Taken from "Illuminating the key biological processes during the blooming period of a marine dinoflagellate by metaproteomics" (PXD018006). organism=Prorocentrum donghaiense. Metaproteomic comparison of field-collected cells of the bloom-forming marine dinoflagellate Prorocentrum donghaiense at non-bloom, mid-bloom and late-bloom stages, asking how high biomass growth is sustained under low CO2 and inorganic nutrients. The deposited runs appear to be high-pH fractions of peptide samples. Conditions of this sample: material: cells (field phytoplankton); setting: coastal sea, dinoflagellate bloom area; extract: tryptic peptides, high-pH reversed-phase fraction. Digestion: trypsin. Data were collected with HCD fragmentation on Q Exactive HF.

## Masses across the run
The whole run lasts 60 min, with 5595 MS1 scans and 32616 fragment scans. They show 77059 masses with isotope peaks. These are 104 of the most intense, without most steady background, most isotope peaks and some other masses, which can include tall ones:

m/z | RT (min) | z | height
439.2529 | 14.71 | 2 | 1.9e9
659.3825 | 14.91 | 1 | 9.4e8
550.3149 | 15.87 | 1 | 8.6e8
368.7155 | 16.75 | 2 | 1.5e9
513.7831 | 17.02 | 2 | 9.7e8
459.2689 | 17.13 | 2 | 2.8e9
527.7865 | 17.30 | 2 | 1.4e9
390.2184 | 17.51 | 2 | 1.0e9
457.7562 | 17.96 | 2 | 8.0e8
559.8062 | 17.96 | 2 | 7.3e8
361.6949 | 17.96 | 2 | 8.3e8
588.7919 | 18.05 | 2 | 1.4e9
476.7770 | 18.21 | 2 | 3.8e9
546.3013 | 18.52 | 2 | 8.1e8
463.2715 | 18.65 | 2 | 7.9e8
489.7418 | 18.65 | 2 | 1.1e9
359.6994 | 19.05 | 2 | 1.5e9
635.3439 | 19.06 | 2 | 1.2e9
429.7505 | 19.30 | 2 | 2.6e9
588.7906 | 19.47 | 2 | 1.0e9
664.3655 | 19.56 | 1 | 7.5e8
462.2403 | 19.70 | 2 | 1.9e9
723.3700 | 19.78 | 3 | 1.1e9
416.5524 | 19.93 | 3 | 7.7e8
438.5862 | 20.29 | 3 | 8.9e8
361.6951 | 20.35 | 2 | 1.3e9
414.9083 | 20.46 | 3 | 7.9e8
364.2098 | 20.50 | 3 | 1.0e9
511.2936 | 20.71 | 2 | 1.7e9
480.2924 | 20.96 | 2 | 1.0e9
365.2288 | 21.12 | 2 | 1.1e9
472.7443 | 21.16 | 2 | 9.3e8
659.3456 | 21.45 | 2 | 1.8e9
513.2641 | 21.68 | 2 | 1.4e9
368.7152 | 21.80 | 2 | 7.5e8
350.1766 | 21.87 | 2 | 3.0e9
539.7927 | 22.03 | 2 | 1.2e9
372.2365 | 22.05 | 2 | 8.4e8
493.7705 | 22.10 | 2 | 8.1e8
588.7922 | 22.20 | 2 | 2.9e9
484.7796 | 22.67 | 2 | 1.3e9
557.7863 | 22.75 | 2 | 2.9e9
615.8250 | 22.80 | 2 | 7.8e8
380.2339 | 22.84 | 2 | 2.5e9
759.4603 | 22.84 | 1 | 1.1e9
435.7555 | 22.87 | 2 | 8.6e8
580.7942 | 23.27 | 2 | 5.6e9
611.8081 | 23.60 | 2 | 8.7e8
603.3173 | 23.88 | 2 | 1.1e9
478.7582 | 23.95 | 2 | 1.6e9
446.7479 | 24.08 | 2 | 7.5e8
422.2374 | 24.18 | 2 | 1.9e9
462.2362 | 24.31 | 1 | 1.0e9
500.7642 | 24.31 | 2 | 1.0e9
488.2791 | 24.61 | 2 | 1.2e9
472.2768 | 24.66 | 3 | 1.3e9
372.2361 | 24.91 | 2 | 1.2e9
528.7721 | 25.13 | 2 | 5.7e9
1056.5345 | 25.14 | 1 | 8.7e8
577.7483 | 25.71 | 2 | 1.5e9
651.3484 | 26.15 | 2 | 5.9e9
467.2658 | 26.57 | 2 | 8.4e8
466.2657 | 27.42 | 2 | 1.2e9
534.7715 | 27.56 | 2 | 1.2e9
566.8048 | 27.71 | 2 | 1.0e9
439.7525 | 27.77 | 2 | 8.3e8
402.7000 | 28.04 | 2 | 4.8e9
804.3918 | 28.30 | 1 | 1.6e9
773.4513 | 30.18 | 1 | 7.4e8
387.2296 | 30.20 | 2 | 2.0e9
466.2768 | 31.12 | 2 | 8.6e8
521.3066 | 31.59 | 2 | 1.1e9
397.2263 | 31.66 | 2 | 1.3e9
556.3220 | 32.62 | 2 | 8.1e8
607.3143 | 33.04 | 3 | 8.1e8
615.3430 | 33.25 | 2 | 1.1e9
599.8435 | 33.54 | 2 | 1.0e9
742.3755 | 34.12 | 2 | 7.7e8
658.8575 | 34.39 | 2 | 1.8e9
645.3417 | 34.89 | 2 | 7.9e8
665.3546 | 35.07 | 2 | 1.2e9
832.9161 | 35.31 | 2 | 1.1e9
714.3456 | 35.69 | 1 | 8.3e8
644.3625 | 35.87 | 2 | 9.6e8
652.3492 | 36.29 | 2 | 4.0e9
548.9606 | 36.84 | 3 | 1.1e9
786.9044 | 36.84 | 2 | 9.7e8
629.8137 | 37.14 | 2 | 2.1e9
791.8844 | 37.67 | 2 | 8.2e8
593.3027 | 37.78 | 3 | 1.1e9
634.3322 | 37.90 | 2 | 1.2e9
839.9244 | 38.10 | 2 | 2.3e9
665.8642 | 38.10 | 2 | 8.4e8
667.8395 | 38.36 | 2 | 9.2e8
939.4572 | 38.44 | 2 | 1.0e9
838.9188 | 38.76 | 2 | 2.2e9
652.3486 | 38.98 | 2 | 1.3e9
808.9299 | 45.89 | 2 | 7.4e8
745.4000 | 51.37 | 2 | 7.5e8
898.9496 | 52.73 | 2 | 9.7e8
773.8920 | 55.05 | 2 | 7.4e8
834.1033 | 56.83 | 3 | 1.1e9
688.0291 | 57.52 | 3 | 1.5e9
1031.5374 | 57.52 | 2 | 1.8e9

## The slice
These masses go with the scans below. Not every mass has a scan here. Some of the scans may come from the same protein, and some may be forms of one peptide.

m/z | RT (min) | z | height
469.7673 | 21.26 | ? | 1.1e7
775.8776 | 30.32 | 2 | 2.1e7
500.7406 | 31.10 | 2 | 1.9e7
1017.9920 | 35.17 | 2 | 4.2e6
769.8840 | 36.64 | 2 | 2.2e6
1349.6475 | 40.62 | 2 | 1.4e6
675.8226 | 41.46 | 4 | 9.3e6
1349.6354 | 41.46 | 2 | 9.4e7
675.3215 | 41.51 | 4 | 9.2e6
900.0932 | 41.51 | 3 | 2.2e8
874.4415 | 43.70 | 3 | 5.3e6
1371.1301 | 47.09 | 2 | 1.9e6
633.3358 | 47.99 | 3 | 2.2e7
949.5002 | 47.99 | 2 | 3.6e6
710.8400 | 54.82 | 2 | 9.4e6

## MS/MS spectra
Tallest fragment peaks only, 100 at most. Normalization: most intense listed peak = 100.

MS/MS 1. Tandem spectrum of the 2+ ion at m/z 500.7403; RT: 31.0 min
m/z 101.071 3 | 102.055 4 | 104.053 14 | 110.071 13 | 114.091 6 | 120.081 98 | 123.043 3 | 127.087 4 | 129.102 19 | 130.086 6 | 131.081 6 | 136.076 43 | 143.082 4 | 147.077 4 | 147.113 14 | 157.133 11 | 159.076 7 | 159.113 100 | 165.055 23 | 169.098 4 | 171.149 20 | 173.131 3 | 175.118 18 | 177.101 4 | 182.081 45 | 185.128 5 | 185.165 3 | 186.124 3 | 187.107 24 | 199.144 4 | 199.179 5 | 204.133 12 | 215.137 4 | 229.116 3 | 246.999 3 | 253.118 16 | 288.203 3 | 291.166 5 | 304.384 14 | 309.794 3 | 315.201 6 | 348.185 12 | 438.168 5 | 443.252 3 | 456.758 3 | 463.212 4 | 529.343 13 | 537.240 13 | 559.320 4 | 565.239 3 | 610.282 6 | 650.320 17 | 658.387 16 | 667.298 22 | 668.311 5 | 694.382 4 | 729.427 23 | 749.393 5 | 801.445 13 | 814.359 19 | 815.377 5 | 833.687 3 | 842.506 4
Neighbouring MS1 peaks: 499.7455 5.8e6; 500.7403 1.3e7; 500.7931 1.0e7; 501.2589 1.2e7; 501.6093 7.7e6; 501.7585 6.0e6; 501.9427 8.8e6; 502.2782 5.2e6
Ion assignments:
147.113  y1 +K
204.133  y2 +G
291.166  y3 +S
348.185  y4 +G
463.212  y5 +D
610.282  y6 +F
667.298  y7 +G
814.359  y8 +F
187.107  b2 +SV
129.102  y1-18
130.086  y1-17
186.124  y2-18
169.098  b2-18
159.113  a2
120.081  immonium F
Interpretation: SVFGFDGSGK [near certain, 99%]
Protein: Uncharacterized protein (PCOR1329_LOCUS35658, A0ABN9T535, Prorocentrum cordatum)

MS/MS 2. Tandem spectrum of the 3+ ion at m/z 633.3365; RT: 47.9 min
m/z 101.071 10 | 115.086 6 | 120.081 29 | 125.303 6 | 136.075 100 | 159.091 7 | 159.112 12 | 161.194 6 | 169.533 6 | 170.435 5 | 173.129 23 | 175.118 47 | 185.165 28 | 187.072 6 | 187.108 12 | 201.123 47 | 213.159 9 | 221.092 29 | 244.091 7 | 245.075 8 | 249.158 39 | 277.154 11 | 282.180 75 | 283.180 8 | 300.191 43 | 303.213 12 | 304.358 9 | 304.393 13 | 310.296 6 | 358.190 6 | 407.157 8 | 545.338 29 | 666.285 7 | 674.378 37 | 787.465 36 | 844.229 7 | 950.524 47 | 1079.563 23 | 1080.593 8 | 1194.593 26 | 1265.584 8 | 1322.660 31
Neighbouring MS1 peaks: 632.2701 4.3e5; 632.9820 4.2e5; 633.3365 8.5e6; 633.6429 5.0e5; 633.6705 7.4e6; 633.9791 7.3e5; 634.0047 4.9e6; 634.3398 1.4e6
Ion assignments:
175.118  y1 +R
303.213  y2 +K
545.338  y4 +EL
674.378  y5 +E
787.465  y6 +L
950.524  y7 +Y
1079.563  y8 +E
1194.593  y9 +D
1322.660  y11 +GA
201.123  b2 +LS
300.191  b3 +V
282.180  b3-18
173.129  a2
159.112  int SV-28
185.165  int VL-28
187.072  int AD
187.108  int SV
213.159  int VL
221.092  int YG
244.091  int GAD
245.075  int DE
249.158  int LY-28
277.154  int LY
407.157  int YGAD
136.075  immonium Y
Interpretation: LSVLYGADEYLEELKR [near certain, 99%]
Protein: Fatty acid desaturase domain-containing protein (PCOR1329_LOCUS19203, A0ABN9RDW9, Prorocentrum cordatum)

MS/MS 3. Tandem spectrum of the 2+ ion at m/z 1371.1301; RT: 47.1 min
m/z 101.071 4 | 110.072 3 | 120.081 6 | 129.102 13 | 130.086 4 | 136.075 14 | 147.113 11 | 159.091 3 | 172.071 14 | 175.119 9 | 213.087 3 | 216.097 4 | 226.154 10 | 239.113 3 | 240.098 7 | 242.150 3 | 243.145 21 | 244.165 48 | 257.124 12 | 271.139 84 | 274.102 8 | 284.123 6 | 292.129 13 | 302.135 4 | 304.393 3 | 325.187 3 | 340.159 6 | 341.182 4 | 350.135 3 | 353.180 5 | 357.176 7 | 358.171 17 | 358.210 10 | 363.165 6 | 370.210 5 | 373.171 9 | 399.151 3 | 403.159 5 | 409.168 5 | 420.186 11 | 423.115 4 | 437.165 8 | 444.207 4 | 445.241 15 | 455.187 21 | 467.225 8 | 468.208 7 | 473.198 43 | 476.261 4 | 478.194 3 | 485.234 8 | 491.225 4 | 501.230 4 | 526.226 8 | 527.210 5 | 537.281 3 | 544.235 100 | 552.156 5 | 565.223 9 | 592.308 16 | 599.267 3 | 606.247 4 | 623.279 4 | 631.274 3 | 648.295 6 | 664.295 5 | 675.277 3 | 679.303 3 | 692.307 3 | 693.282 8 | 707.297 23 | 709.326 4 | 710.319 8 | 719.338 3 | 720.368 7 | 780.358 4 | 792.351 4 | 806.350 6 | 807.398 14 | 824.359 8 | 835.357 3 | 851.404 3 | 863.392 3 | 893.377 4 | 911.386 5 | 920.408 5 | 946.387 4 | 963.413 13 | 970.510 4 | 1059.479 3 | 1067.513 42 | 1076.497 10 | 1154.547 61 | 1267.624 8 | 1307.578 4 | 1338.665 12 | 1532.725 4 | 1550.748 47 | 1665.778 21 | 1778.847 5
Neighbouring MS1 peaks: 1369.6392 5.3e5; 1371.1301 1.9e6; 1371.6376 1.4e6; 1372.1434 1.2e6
Ion assignments:
147.113  y1 +K
244.165  y2 +P
358.210  y3 +N
445.241  y4 +S
592.308  y5 +F
720.368  y6 +Q
807.398  y7 +S
1067.513  y9 +PY
1154.547  y10 +S
1267.624  y11 +I
1338.665  y12 +A
1550.748  y14 +PD
1665.778  y15 +D
1778.847  y16 +I
172.071  b2 +(carb)-GA
271.139  b3 +V
358.171  b4 +S
473.198  b5 +D
544.235  b6 +A
707.297  b7 +Y
835.357  b8 +Q
963.413  b9 +Q
1076.497  b10 +I
129.102  y1-18
130.086  y1-17
226.154  y2-18
341.182  y3-17
1532.725  y14-18
340.159  b4-18
455.187  b5-18
526.226  b6-18
946.387  b9-17
1059.479  b10-17
243.145  a3
679.303  a7
213.087  int DP
216.097  int SQ
242.150  int QI
257.124  int QQ
274.102  int SDA
284.123  int PDA
292.129  int YQ
302.135  int VSD
350.135  int DAY
357.176  int QID
363.165  int AYQ
370.210  int QQI
373.171  int AVSD
399.151  int DPDA
420.186  int YQQ
437.165  int SDAY
478.194  int DAYQ
485.234  int QQID
491.225  int AYQQ
623.279  int PYSQF
101.071  immonium Q
120.081  immonium F
136.075  immonium Y
Interpretation: (carb)-GAVSDAYQQIDPDAISPYSQFSNPK [very likely, 90%]
Protein: Uncharacterized protein (PCOR1329_LOCUS35658, A0ABN9T535, Prorocentrum cordatum)

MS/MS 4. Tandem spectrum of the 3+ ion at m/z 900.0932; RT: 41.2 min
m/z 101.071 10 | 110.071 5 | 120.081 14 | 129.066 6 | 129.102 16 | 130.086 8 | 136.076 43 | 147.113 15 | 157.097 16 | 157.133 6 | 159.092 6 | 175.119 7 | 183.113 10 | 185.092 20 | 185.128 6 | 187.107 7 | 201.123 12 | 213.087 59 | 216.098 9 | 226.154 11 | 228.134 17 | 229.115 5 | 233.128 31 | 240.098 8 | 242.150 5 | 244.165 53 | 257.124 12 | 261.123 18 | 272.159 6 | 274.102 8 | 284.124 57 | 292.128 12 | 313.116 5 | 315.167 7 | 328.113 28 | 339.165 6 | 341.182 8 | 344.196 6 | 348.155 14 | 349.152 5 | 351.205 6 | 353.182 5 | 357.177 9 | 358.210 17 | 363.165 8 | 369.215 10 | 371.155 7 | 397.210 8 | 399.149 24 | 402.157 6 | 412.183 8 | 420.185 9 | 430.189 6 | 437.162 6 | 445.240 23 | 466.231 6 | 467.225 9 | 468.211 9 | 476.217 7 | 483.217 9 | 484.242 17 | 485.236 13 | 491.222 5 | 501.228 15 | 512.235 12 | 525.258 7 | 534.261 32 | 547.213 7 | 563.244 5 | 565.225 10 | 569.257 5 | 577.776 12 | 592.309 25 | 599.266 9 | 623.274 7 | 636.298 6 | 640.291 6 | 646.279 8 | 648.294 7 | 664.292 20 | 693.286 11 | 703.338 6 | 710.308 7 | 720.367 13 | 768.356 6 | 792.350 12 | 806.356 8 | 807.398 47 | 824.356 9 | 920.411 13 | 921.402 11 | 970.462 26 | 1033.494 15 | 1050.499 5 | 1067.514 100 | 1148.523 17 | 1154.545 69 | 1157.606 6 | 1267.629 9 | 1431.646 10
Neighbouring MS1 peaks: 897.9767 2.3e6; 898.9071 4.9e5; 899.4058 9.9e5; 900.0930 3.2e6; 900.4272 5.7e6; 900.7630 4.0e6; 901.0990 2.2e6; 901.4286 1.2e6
Compared with scan 3, the neutral mass is about 42.99 Da lighter. Recurring here: that scan's y3, y4, y5, y6, y7, y9, y10 and y11. Moved by the same mass: that scan's b8 to 792.350, b9 to 920.411, b10 to 1033.494.
Ion assignments:
147.113  y1 +K
244.165  y2 +P
358.210  y3 +N
445.240  y4 +S
592.309  y5 +F
720.367  y6 +Q
807.398  y7 +S
970.462  y8 +Y
1067.514  y9 +P
534.261  y9^2
1154.545  y10 +S
577.776  y10^2
1267.629  y11 +I
129.066  b2 +GA
228.134  b3 +V
315.167  b4 +S
430.189  b5 +D
501.228  b6 +A
664.292  b7 +Y
792.350  b8 +Q
920.411  b9 +Q
1033.494  b10 +I
1148.523  b11 +D
1431.646  b14 +PDA
129.102  y1-18
130.086  y1-17
226.154  y2-18
341.182  y3-17
703.338  y6-17
525.258  y9-18^2
412.183  b5-18
483.217  b6-18
646.279  b7-18
101.071  a2
636.298  a7
157.097  int SP-28
157.133  int AI-28
183.113  int IS-18
185.092  int SP
185.128  int AI
187.107  int VS
201.123  int IS
213.087  int DP
216.098  int SQ
233.128  int PY-28
242.150  int QI
257.124  int QQ
261.123  int PY
272.159  int AIS
274.102  int SDA
284.124  int PDA
292.128  int YQ
328.113  int DPD
348.155  int SPY
349.152  int FSN
357.177  int QID
363.165  int AYQ
369.215  int AISP
397.210  int PDAI
399.149  int DPDA
420.185  int YQQ
476.217  int PYSQ
484.242  int PDAIS
485.236  int QQID
491.222  int AYQQ
710.308  int PYSQFS
120.081  immonium F
136.076  immonium Y
Interpretation: GAVSDAYQQIDPDAISPYSQFSNPK [near certain, 99%]
Protein: Uncharacterized protein (PCOR1329_LOCUS35658, A0ABN9T535, Prorocentrum cordatum)

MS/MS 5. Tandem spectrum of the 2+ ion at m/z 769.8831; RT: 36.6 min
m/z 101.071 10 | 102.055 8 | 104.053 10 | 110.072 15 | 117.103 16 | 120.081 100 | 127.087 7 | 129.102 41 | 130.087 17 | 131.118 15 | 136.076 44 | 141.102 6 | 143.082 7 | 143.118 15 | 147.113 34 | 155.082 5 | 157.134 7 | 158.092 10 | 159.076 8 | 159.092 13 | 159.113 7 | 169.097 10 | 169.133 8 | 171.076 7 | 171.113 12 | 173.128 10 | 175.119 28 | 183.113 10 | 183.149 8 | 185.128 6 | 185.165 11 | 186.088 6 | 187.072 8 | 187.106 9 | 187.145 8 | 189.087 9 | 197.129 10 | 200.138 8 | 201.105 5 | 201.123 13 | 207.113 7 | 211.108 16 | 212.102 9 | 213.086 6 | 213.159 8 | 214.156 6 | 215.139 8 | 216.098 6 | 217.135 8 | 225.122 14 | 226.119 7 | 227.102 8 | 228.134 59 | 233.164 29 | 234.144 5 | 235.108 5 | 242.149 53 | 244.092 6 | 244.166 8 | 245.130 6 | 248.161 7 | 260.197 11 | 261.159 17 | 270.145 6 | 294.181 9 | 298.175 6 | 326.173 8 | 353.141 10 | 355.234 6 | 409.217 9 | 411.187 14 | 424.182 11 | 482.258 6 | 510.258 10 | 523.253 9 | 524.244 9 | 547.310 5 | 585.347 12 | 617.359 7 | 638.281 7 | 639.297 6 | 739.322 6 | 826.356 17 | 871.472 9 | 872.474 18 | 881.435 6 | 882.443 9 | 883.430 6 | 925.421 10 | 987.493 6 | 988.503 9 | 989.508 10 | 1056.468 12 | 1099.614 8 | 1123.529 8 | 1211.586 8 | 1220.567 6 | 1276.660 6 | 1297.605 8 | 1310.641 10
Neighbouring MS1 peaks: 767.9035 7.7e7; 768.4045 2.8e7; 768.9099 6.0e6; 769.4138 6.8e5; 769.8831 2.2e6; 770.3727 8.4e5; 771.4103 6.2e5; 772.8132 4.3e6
Ion assignments:
147.113  y1 +K
523.253  y4 +FND
638.281  y5 +D
739.322  y6 +T
826.356  y7 +S
925.421  y8 +V
1056.468  y9 +M
1297.605  y11 +LQ
242.149  b2 +IQ
355.234  b3 +L
129.102  y1-18
130.087  y1-17
225.122  b2-17
214.156  a2
101.071  immonium Q
104.053  immonium M
120.081  immonium F
Interpretation: IQLQMVSTDFNDK [near certain, 99%]
Protein: RNA helicase (PCOR1329_LOCUS7780, A0ABN9Q4U4, Prorocentrum cordatum)

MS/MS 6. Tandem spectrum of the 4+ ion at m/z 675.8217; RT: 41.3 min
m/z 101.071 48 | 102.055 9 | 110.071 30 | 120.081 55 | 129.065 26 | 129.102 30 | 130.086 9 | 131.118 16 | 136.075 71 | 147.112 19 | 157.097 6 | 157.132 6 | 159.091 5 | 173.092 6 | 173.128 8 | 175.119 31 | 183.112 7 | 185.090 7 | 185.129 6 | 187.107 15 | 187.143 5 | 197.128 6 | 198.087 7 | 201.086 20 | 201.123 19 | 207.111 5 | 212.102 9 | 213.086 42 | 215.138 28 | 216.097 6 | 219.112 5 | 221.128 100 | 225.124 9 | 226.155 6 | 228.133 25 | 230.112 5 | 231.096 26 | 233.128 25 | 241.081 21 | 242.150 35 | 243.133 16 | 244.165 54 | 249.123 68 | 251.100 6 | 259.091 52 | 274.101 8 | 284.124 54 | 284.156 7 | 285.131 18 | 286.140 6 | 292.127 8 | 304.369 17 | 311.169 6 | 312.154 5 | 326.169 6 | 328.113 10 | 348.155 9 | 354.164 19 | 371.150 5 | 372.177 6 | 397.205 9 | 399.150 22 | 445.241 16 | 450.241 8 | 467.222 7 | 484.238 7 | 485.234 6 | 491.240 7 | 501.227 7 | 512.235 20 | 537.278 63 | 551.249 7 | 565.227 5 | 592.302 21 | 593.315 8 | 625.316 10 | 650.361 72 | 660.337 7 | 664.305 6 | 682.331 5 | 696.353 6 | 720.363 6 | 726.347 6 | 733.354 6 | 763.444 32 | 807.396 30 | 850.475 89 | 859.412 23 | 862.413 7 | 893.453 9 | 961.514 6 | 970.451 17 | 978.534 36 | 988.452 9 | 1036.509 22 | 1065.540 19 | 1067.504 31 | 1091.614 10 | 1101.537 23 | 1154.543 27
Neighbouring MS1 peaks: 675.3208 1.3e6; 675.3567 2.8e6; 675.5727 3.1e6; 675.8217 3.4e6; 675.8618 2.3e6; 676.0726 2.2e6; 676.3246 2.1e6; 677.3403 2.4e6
Ion assignments:
147.112  y1 +K
244.165  y2 +P
445.241  y4 +SN
592.302  y5 +F
720.363  y6 +Q
807.396  y7 +S
970.451  y8 +Y
1067.504  y9 +P
1154.543  y10 +S
129.065  b2 +GA
228.133  b3 +V
501.227  b6 +SDA
129.102  y1-18
130.086  y1-17
226.155  y2-18
625.316  y11-18^2
101.071  a2
274.101  int SDA
284.124  int PDA
326.169  int IDP
328.113  int DPD
348.155  int SPY
397.205  int PDAI
399.150  int DPDA
484.238  int PDAIS
485.234  int QQID
120.081  immonium F
136.075  immonium Y
Interpretation: GAVSDAYQQIDPDAISPYSQFSNPK isolated at M+2 [very likely, 95%]
Protein: Uncharacterized protein (PCOR1329_LOCUS35658, A0ABN9T535, Prorocentrum cordatum)

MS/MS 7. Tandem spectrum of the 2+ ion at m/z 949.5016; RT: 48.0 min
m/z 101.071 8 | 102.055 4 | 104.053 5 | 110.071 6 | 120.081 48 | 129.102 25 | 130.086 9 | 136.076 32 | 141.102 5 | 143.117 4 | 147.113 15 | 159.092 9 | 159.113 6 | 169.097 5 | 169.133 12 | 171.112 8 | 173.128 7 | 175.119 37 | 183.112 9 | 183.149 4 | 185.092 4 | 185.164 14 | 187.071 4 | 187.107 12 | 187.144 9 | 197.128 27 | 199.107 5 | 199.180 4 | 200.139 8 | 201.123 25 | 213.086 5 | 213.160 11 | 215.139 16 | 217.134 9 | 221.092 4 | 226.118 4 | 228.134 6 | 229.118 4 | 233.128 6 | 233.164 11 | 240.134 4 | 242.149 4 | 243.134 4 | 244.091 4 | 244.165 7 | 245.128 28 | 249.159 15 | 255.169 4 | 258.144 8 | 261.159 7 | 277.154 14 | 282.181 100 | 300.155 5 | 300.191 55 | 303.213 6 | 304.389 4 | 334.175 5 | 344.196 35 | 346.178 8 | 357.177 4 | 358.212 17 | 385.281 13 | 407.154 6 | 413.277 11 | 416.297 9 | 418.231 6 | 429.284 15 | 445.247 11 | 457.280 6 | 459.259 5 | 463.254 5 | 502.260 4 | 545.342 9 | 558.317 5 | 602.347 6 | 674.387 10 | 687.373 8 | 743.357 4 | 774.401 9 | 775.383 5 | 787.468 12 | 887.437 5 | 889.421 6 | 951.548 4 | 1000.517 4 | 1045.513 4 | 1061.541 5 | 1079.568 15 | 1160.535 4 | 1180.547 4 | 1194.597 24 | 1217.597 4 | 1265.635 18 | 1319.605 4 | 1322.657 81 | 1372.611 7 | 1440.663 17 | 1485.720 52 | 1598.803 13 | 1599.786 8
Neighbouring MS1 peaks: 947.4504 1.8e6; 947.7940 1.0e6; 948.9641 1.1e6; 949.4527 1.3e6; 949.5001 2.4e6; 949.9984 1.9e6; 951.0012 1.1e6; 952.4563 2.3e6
Same neutral mass as scan 2, at another charge and at about the same time. Recurring here: that scan's y1, y2, y4, y5, y6, y8, y9 and y11.
Ion assignments:
175.119  y1 +R
303.213  y2 +K
416.297  y3 +L
545.342  y4 +E
674.387  y5 +E
787.468  y6 +L
1079.568  y8 +EY
1194.597  y9 +D
1265.635  y10 +A
1322.657  y11 +G
1485.720  y12 +Y
743.357  y12^2
1598.803  y13 +L
201.123  b2 +LS
300.191  b3 +V
413.277  b4 +L
183.112  b2-18
282.181  b3-18
173.128  a2
385.281  a4
159.113  int SV-28
169.097  int SV-18
185.164  int VL-28
187.071  int AD
187.107  int SV
213.160  int VL
215.139  int LE-28
221.092  int YG
243.134  int LE
244.091  int GAD
249.159  int LY-28
277.154  int LY
334.175  int LYG
407.154  int YGAD
463.254  int SVLY
102.055  immonium E
136.076  immonium Y
Interpretation: LSVLYGADEYLEELKR [near certain, 99%]
Protein: Fatty acid desaturase domain-containing protein (PCOR1329_LOCUS19203, A0ABN9RDW9, Prorocentrum cordatum)

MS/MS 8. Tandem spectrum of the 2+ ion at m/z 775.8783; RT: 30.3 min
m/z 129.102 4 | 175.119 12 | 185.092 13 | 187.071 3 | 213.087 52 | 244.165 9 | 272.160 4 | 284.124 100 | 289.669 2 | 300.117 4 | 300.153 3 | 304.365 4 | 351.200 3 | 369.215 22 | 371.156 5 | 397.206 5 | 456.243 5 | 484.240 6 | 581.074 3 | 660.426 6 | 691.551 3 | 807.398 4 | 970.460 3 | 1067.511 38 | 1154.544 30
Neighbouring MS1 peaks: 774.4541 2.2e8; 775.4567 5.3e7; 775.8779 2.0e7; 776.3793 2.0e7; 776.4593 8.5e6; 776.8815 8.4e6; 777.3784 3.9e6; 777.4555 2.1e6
Relative to scan 4, the neutral mass is about 1147.52 Da lighter. Shared peaks include that scan's y2, y7, y8, y9 and y10. Moved by the same mass: that scan's b14 to 284.124 (b3 here).
Ion assignments:
244.165  y2 +PK
807.398  y7
970.460  y8 +Y
1067.511  y9 +P
1154.544  y10 +S
213.087  b2 +PD
284.124  b3 +A
397.206  b4 +I
484.240  b5 +S
129.102  y1-18
185.092  a2
369.215  a4
456.243  a5
187.071  int DA
272.160  int AIS
300.153  int DAI
Interpretation: PDAISPYSQFSNPK [near certain, 99%]
Protein: Uncharacterized protein (PCOR1329_LOCUS35658, A0ABN9T535, Prorocentrum cordatum)

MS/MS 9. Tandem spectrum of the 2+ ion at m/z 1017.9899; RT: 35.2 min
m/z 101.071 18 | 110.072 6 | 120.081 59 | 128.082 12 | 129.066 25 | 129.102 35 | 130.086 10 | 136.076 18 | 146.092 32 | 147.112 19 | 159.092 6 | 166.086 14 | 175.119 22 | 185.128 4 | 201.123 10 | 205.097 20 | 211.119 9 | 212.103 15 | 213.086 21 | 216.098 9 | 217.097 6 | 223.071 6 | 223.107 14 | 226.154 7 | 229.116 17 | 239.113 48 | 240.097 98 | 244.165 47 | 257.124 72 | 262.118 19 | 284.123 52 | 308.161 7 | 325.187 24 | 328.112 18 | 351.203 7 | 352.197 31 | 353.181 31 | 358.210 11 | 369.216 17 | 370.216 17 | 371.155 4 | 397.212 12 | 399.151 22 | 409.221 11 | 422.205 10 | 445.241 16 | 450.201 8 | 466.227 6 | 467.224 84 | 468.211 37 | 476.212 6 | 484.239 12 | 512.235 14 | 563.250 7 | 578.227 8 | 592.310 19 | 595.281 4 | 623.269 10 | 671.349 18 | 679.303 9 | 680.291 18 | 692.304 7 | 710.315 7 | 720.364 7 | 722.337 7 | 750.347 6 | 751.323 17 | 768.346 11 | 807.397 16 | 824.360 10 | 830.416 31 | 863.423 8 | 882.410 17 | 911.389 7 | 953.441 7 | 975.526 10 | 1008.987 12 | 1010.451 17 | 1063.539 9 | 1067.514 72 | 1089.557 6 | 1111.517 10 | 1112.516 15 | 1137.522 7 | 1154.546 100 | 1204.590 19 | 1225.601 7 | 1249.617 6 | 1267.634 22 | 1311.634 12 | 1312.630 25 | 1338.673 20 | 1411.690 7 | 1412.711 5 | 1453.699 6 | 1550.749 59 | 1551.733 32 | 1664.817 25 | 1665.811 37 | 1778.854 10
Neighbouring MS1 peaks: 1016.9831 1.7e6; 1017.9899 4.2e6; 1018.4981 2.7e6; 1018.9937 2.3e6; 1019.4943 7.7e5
Compared with scan 8, the neutral mass is about 484.22 Da heavier. Shared peaks include scan 8's y2, y7, y9 and y10. Shifted by that mass: scan 8's b3 to 768.346 (b7 here).
Ion assignments:
147.112  y1 +K
244.165  y2 +P
358.210  y3 +N
445.241  y4 +S
592.310  y5 +F
720.364  y6 +Q
807.397  y7 +S
1067.514  y9 +PY
1154.546  y10 +S
1267.634  y11 +I
1338.673  y12 +A
1453.699  y13 +D
1550.749  y14 +P
1778.854  y16 +ID
257.124  b2 +QQ
768.346  b7
129.102  y1-18
130.086  y1-17
226.154  y2-18
953.441  y8-17
1137.522  y10-17
1249.617  y11-18
239.113  b2-18
240.097  b2-17
352.197  b3-18
353.181  b3-17
467.224  b4-18
468.211  b4-17
679.303  b6-18
680.291  b6-17
750.347  b7-18
751.323  b7-17
863.423  b8-18
101.071  a1
1008.987  precursor-18^2
185.128  int AI
201.123  int IS
212.103  int NP
213.086  int DP
216.098  int SQ
229.116  int ID
284.123  int PDA
328.112  int DPD
399.151  int DPDA
450.201  int SQFS
476.212  int PYSQ
484.239  int PDAIS
710.315  int PYSQFS
120.081  immonium F
136.076  immonium Y
Interpretation: QQIDPDAISPYSQFSNPK [near certain, 99%]
Protein: Uncharacterized protein (PCOR1329_LOCUS35658, A0ABN9T535, Prorocentrum cordatum)

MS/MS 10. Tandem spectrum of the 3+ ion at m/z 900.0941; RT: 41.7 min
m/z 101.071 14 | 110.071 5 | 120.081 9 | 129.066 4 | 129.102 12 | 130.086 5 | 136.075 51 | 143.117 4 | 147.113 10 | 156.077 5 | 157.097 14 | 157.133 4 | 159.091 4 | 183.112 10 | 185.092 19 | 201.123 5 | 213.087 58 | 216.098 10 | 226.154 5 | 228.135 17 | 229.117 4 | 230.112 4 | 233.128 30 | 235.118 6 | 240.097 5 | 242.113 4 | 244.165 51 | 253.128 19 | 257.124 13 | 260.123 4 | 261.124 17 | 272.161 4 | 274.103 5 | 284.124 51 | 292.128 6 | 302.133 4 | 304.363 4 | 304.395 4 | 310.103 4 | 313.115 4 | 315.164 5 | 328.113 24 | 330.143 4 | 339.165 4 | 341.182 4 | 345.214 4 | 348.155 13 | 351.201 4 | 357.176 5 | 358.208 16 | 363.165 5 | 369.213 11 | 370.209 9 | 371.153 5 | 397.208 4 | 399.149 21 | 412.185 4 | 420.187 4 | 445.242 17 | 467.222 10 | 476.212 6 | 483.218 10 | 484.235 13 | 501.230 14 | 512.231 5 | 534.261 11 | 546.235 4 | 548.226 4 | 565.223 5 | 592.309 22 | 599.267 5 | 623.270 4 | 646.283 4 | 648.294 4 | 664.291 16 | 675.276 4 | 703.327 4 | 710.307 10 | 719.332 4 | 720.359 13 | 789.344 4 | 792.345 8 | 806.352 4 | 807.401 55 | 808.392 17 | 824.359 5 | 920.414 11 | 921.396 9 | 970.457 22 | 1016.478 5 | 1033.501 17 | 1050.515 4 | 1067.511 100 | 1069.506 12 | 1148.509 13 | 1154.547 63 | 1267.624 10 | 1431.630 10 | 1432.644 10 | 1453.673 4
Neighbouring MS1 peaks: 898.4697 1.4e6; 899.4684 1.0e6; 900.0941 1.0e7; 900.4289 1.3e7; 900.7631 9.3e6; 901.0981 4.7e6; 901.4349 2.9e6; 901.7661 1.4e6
Same precursor as scan 4. Shared peaks include scan 4's y5, y6, y7, y8, y9, y9^2, y10 and y11.
Ion assignments:
147.113  y1 +K
244.165  y2 +P
358.208  y3 +N
445.242  y4 +S
592.309  y5 +F
720.359  y6 +Q
807.401  y7 +S
970.457  y8 +Y
1067.511  y9 +P
534.261  y9^2
1154.547  y10 +S
1267.624  y11 +I
1453.673  y13 +DA
129.066  b2 +GA
228.135  b3 +V
315.164  b4 +S
501.230  b6 +DA
664.291  b7 +Y
792.345  b8 +Q
920.414  b9 +Q
1033.501  b10 +I
1148.509  b11 +D
1431.630  b14 +PDA
129.102  y1-18
130.086  y1-17
226.154  y2-18
341.182  y3-17
703.327  y6-17
412.185  b5-18
483.218  b6-18
646.283  b7-18
1016.478  b10-17
101.071  a2
157.097  int SP-28
183.112  int IS-18
185.092  int SP
201.123  int IS
213.087  int DP
216.098  int SQ
229.117  int ID
233.128  int PY-28
257.124  int QQ
261.124  int PY
272.161  int AIS
274.103  int SDA
284.124  int PDA
292.128  int YQ
302.133  int VSD
328.113  int DPD
330.143  int SPY-18
348.155  int SPY
357.176  int QID
363.165  int AYQ
369.213  int AISP
370.209  int QQI
397.208  int PDAI
399.149  int DPDA
420.187  int YQQ
476.212  int PYSQ
120.081  immonium F
136.075  immonium Y
1432.644  b14+i
Interpretation: GAVSDAYQQIDPDAISPYSQFSNPK [near certain, 99%]
Protein: Uncharacterized protein (PCOR1329_LOCUS35658, A0ABN9T535, Prorocentrum cordatum)

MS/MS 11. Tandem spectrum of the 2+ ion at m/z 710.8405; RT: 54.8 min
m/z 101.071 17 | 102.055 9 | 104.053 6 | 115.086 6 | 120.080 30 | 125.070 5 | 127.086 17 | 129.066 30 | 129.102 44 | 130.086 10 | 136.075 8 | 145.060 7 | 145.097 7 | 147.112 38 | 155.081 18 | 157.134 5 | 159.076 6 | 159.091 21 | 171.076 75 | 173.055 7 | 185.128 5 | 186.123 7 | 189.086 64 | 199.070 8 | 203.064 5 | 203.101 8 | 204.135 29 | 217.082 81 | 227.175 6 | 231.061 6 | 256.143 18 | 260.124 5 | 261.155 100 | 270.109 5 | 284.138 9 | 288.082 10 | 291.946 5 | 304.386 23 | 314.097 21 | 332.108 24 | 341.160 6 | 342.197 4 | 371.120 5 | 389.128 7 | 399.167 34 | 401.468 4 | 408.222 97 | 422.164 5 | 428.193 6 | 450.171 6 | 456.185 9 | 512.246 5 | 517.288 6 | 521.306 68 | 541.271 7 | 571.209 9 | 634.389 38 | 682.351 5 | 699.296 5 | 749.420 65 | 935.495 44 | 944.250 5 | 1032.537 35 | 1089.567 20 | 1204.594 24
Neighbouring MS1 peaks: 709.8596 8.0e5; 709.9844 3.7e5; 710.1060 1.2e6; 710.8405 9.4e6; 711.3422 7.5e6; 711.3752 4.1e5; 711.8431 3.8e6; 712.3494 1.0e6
Ion assignments:
147.112  y1 +K
204.135  y2 +G
261.155  y3 +G
408.222  y4 +F
521.306  y5 +L
634.389  y6 +I
749.420  y7 +D
935.495  y8 +W
1089.567  y10 +GP
1204.594  y11 +D
217.082  b2 +TD
332.108  b3 +D
389.128  b4 +G
129.102  y1-18
130.086  y1-17
186.123  y2-18
199.070  b2-18
314.097  b3-18
371.120  b4-18
189.086  a2
127.086  int GP-28
145.060  int DG-28
155.081  int GP
173.055  int DG
203.064  int DD-28
227.175  int IL
231.061  int DD
256.143  int PW-28
270.109  int DGP
284.138  int PW
288.082  int DDG
341.160  int GPW
399.167  int PWD
456.185  int DGPW
512.246  int PWDI
120.080  immonium F
159.091  immonium W
Interpretation: TDDGPWDILFGGK [near certain, 99%]
Protein: ER membrane protein complex subunit 1 (PCOR1329_LOCUS22229, A0ABN9RN55, Prorocentrum cordatum)

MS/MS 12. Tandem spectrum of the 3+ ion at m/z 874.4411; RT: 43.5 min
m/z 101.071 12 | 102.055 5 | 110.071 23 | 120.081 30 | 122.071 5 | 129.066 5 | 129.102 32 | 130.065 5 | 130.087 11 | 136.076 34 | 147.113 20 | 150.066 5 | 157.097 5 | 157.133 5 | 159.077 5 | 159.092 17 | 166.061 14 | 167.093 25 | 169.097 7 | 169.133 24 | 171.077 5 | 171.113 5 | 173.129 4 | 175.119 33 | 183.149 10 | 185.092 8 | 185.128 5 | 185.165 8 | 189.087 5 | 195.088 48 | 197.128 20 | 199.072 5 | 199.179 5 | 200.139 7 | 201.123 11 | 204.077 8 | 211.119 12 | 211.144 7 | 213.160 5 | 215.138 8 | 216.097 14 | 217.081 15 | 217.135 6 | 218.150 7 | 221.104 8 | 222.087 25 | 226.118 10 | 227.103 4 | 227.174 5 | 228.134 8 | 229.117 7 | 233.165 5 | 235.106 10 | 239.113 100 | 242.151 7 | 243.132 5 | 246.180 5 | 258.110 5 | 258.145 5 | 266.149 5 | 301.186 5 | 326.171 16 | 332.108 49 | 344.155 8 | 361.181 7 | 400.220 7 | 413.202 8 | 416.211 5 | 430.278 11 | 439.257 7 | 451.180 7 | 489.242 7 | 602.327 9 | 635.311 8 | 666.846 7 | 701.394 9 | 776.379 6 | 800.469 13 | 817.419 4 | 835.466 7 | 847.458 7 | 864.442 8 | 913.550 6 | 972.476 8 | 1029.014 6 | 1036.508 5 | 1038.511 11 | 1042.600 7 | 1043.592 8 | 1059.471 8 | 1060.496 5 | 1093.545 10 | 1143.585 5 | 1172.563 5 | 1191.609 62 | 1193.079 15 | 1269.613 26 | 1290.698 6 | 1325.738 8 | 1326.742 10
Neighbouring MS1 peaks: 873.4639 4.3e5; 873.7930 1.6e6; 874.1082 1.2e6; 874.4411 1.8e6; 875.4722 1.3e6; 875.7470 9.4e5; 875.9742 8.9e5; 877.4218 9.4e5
Ion assignments:
175.119  y1 +R
430.278  y4 +AAI
835.466  y7 +YLE
666.846  y11^2
817.419  y14^2 +TAE
972.476  y16^2 +FY
1029.014  y17^2 +I
1093.545  y18^2 +E
1191.609  y20^2 +PV
239.113  b2 +TH
221.104  b2-18
211.119  a2
326.171  int PVE
439.257  int PVEI
102.055  immonium E
110.071  immonium H
120.081  immonium F
136.076  immonium Y
Interpretation: THPVEIFYTAEPERDYLEAAIR isolated at M+1 [very likely, 90%]
Protein: RNA helicase (PCOR1329_LOCUS7780, A0ABN9Q4U4, Prorocentrum cordatum)

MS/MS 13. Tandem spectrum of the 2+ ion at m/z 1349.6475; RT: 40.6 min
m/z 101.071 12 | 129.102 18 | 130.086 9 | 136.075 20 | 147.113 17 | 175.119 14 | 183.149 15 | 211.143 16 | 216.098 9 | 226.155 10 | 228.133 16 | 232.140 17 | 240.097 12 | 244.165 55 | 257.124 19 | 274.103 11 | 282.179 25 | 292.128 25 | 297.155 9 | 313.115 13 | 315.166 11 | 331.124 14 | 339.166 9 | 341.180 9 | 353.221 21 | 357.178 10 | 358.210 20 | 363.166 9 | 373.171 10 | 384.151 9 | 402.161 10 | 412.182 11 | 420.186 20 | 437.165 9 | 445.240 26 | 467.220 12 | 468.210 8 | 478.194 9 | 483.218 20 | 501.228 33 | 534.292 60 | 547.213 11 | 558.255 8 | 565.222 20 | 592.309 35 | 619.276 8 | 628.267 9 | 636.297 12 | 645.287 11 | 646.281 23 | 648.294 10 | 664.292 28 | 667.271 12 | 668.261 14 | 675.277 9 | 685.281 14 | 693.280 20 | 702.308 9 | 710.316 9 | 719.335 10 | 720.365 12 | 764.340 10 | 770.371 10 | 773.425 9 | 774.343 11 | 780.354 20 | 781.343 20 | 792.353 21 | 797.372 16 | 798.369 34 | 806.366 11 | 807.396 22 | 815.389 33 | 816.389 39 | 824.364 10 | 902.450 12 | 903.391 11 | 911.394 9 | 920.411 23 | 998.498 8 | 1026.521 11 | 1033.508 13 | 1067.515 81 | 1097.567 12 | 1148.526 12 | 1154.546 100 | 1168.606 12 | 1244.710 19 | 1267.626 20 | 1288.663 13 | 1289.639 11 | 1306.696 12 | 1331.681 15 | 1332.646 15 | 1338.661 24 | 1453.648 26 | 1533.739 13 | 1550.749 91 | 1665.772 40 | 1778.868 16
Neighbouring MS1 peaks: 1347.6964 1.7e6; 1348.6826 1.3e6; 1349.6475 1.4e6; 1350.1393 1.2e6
Same neutral mass as scan 10, in a different charge state. The peaks in common include scan 10's y3, y4, y5, y6, y7, y9, y10 and y11.
Ion assignments:
147.113  y1 +K
244.165  y2 +P
358.210  y3 +N
445.240  y4 +S
592.309  y5 +F
720.365  y6 +Q
807.396  y7 +S
1067.515  y9 +PY
1154.546  y10 +S
1267.626  y11 +I
1338.661  y12 +A
1550.749  y14 +PD
1665.772  y15 +D
1778.868  y16 +I
228.133  b3 +GAV
315.166  b4 +S
501.228  b6 +DA
664.292  b7 +Y
792.353  b8 +Q
920.411  b9 +Q
1148.526  b11 +ID
129.102  y1-18
130.086  y1-17
226.155  y2-18
341.180  y3-17
297.155  b4-18
412.182  b5-18
483.218  b6-18
646.281  b7-18
774.343  b8-18
903.391  b9-17
101.071  a2
636.297  a7
216.098  int SQ
257.124  int QQ
274.103  int SDA
292.128  int YQ
357.178  int QID
363.166  int AYQ
373.171  int AVSD
420.186  int YQQ
437.165  int SDAY
478.194  int DAYQ
710.316  int PYSQFS
136.075  immonium Y
Interpretation: GAVSDAYQQIDPDAISPYSQFSNPK [very likely, 90%]
Protein: Uncharacterized protein (PCOR1329_LOCUS35658, A0ABN9T535, Prorocentrum cordatum)

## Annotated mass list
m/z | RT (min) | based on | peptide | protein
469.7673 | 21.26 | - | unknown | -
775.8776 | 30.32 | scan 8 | PDAISPYSQFSNPK | Uncharacterized protein (A0ABN9T535)
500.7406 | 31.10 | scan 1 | SVFGFDGSGK | Uncharacterized protein (A0ABN9T535)
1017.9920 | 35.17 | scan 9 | QQIDPDAISPYSQFSNPK | Uncharacterized protein (A0ABN9T535)
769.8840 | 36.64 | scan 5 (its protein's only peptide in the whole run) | IQLQMVSTDFNDK | RNA helicase (A0ABN9Q4U4) (rests on one peptide)
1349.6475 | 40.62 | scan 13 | GAVSDAYQQIDPDAISPYSQFSNPK | Uncharacterized protein (A0ABN9T535)
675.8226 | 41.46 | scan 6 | GAVSDAYQQIDPDAISPYSQFSNPK isolated at M+2 | Uncharacterized protein (A0ABN9T535)
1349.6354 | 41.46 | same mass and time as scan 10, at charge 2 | GAVSDAYQQIDPDAISPYSQFSNPK | Uncharacterized protein (A0ABN9T535)
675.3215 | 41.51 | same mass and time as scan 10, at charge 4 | GAVSDAYQQIDPDAISPYSQFSNPK | Uncharacterized protein (A0ABN9T535)
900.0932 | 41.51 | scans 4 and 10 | GAVSDAYQQIDPDAISPYSQFSNPK | Uncharacterized protein (A0ABN9T535)
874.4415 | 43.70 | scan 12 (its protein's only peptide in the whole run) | THPVEIFYTAEPERDYLEAAIR isolated at M+1 | RNA helicase (A0ABN9Q4U4) (rests on one peptide)
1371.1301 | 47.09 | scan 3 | (carb)-GAVSDAYQQIDPDAISPYSQFSNPK | Uncharacterized protein (A0ABN9T535)
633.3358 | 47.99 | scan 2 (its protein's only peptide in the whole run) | LSVLYGADEYLEELKR | Fatty acid desaturase domain-containing protein (A0ABN9RDW9) (rests on one peptide)
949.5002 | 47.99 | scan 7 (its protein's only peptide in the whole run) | LSVLYGADEYLEELKR | Fatty acid desaturase domain-containing protein (A0ABN9RDW9) (rests on one peptide)
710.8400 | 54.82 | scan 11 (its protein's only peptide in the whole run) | TDDGPWDILFGGK | ER membrane protein complex subunit 1 (A0ABN9RN55) (rests on one peptide)

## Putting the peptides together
- Scans 1, 3, 4, 6, 8, 9, 10 and 13: 4 peptides of Uncharacterized protein (PCOR1329_LOCUS35658, A0ABN9T535, Prorocentrum cordatum). These scans cover residues 61-95 of its 218 residues.
- Scans 5 and 12: 2 peptides of RNA helicase (PCOR1329_LOCUS7780, A0ABN9Q4U4, Prorocentrum cordatum). These scans cover residues 224-245 and 581-593 of its 703 residues.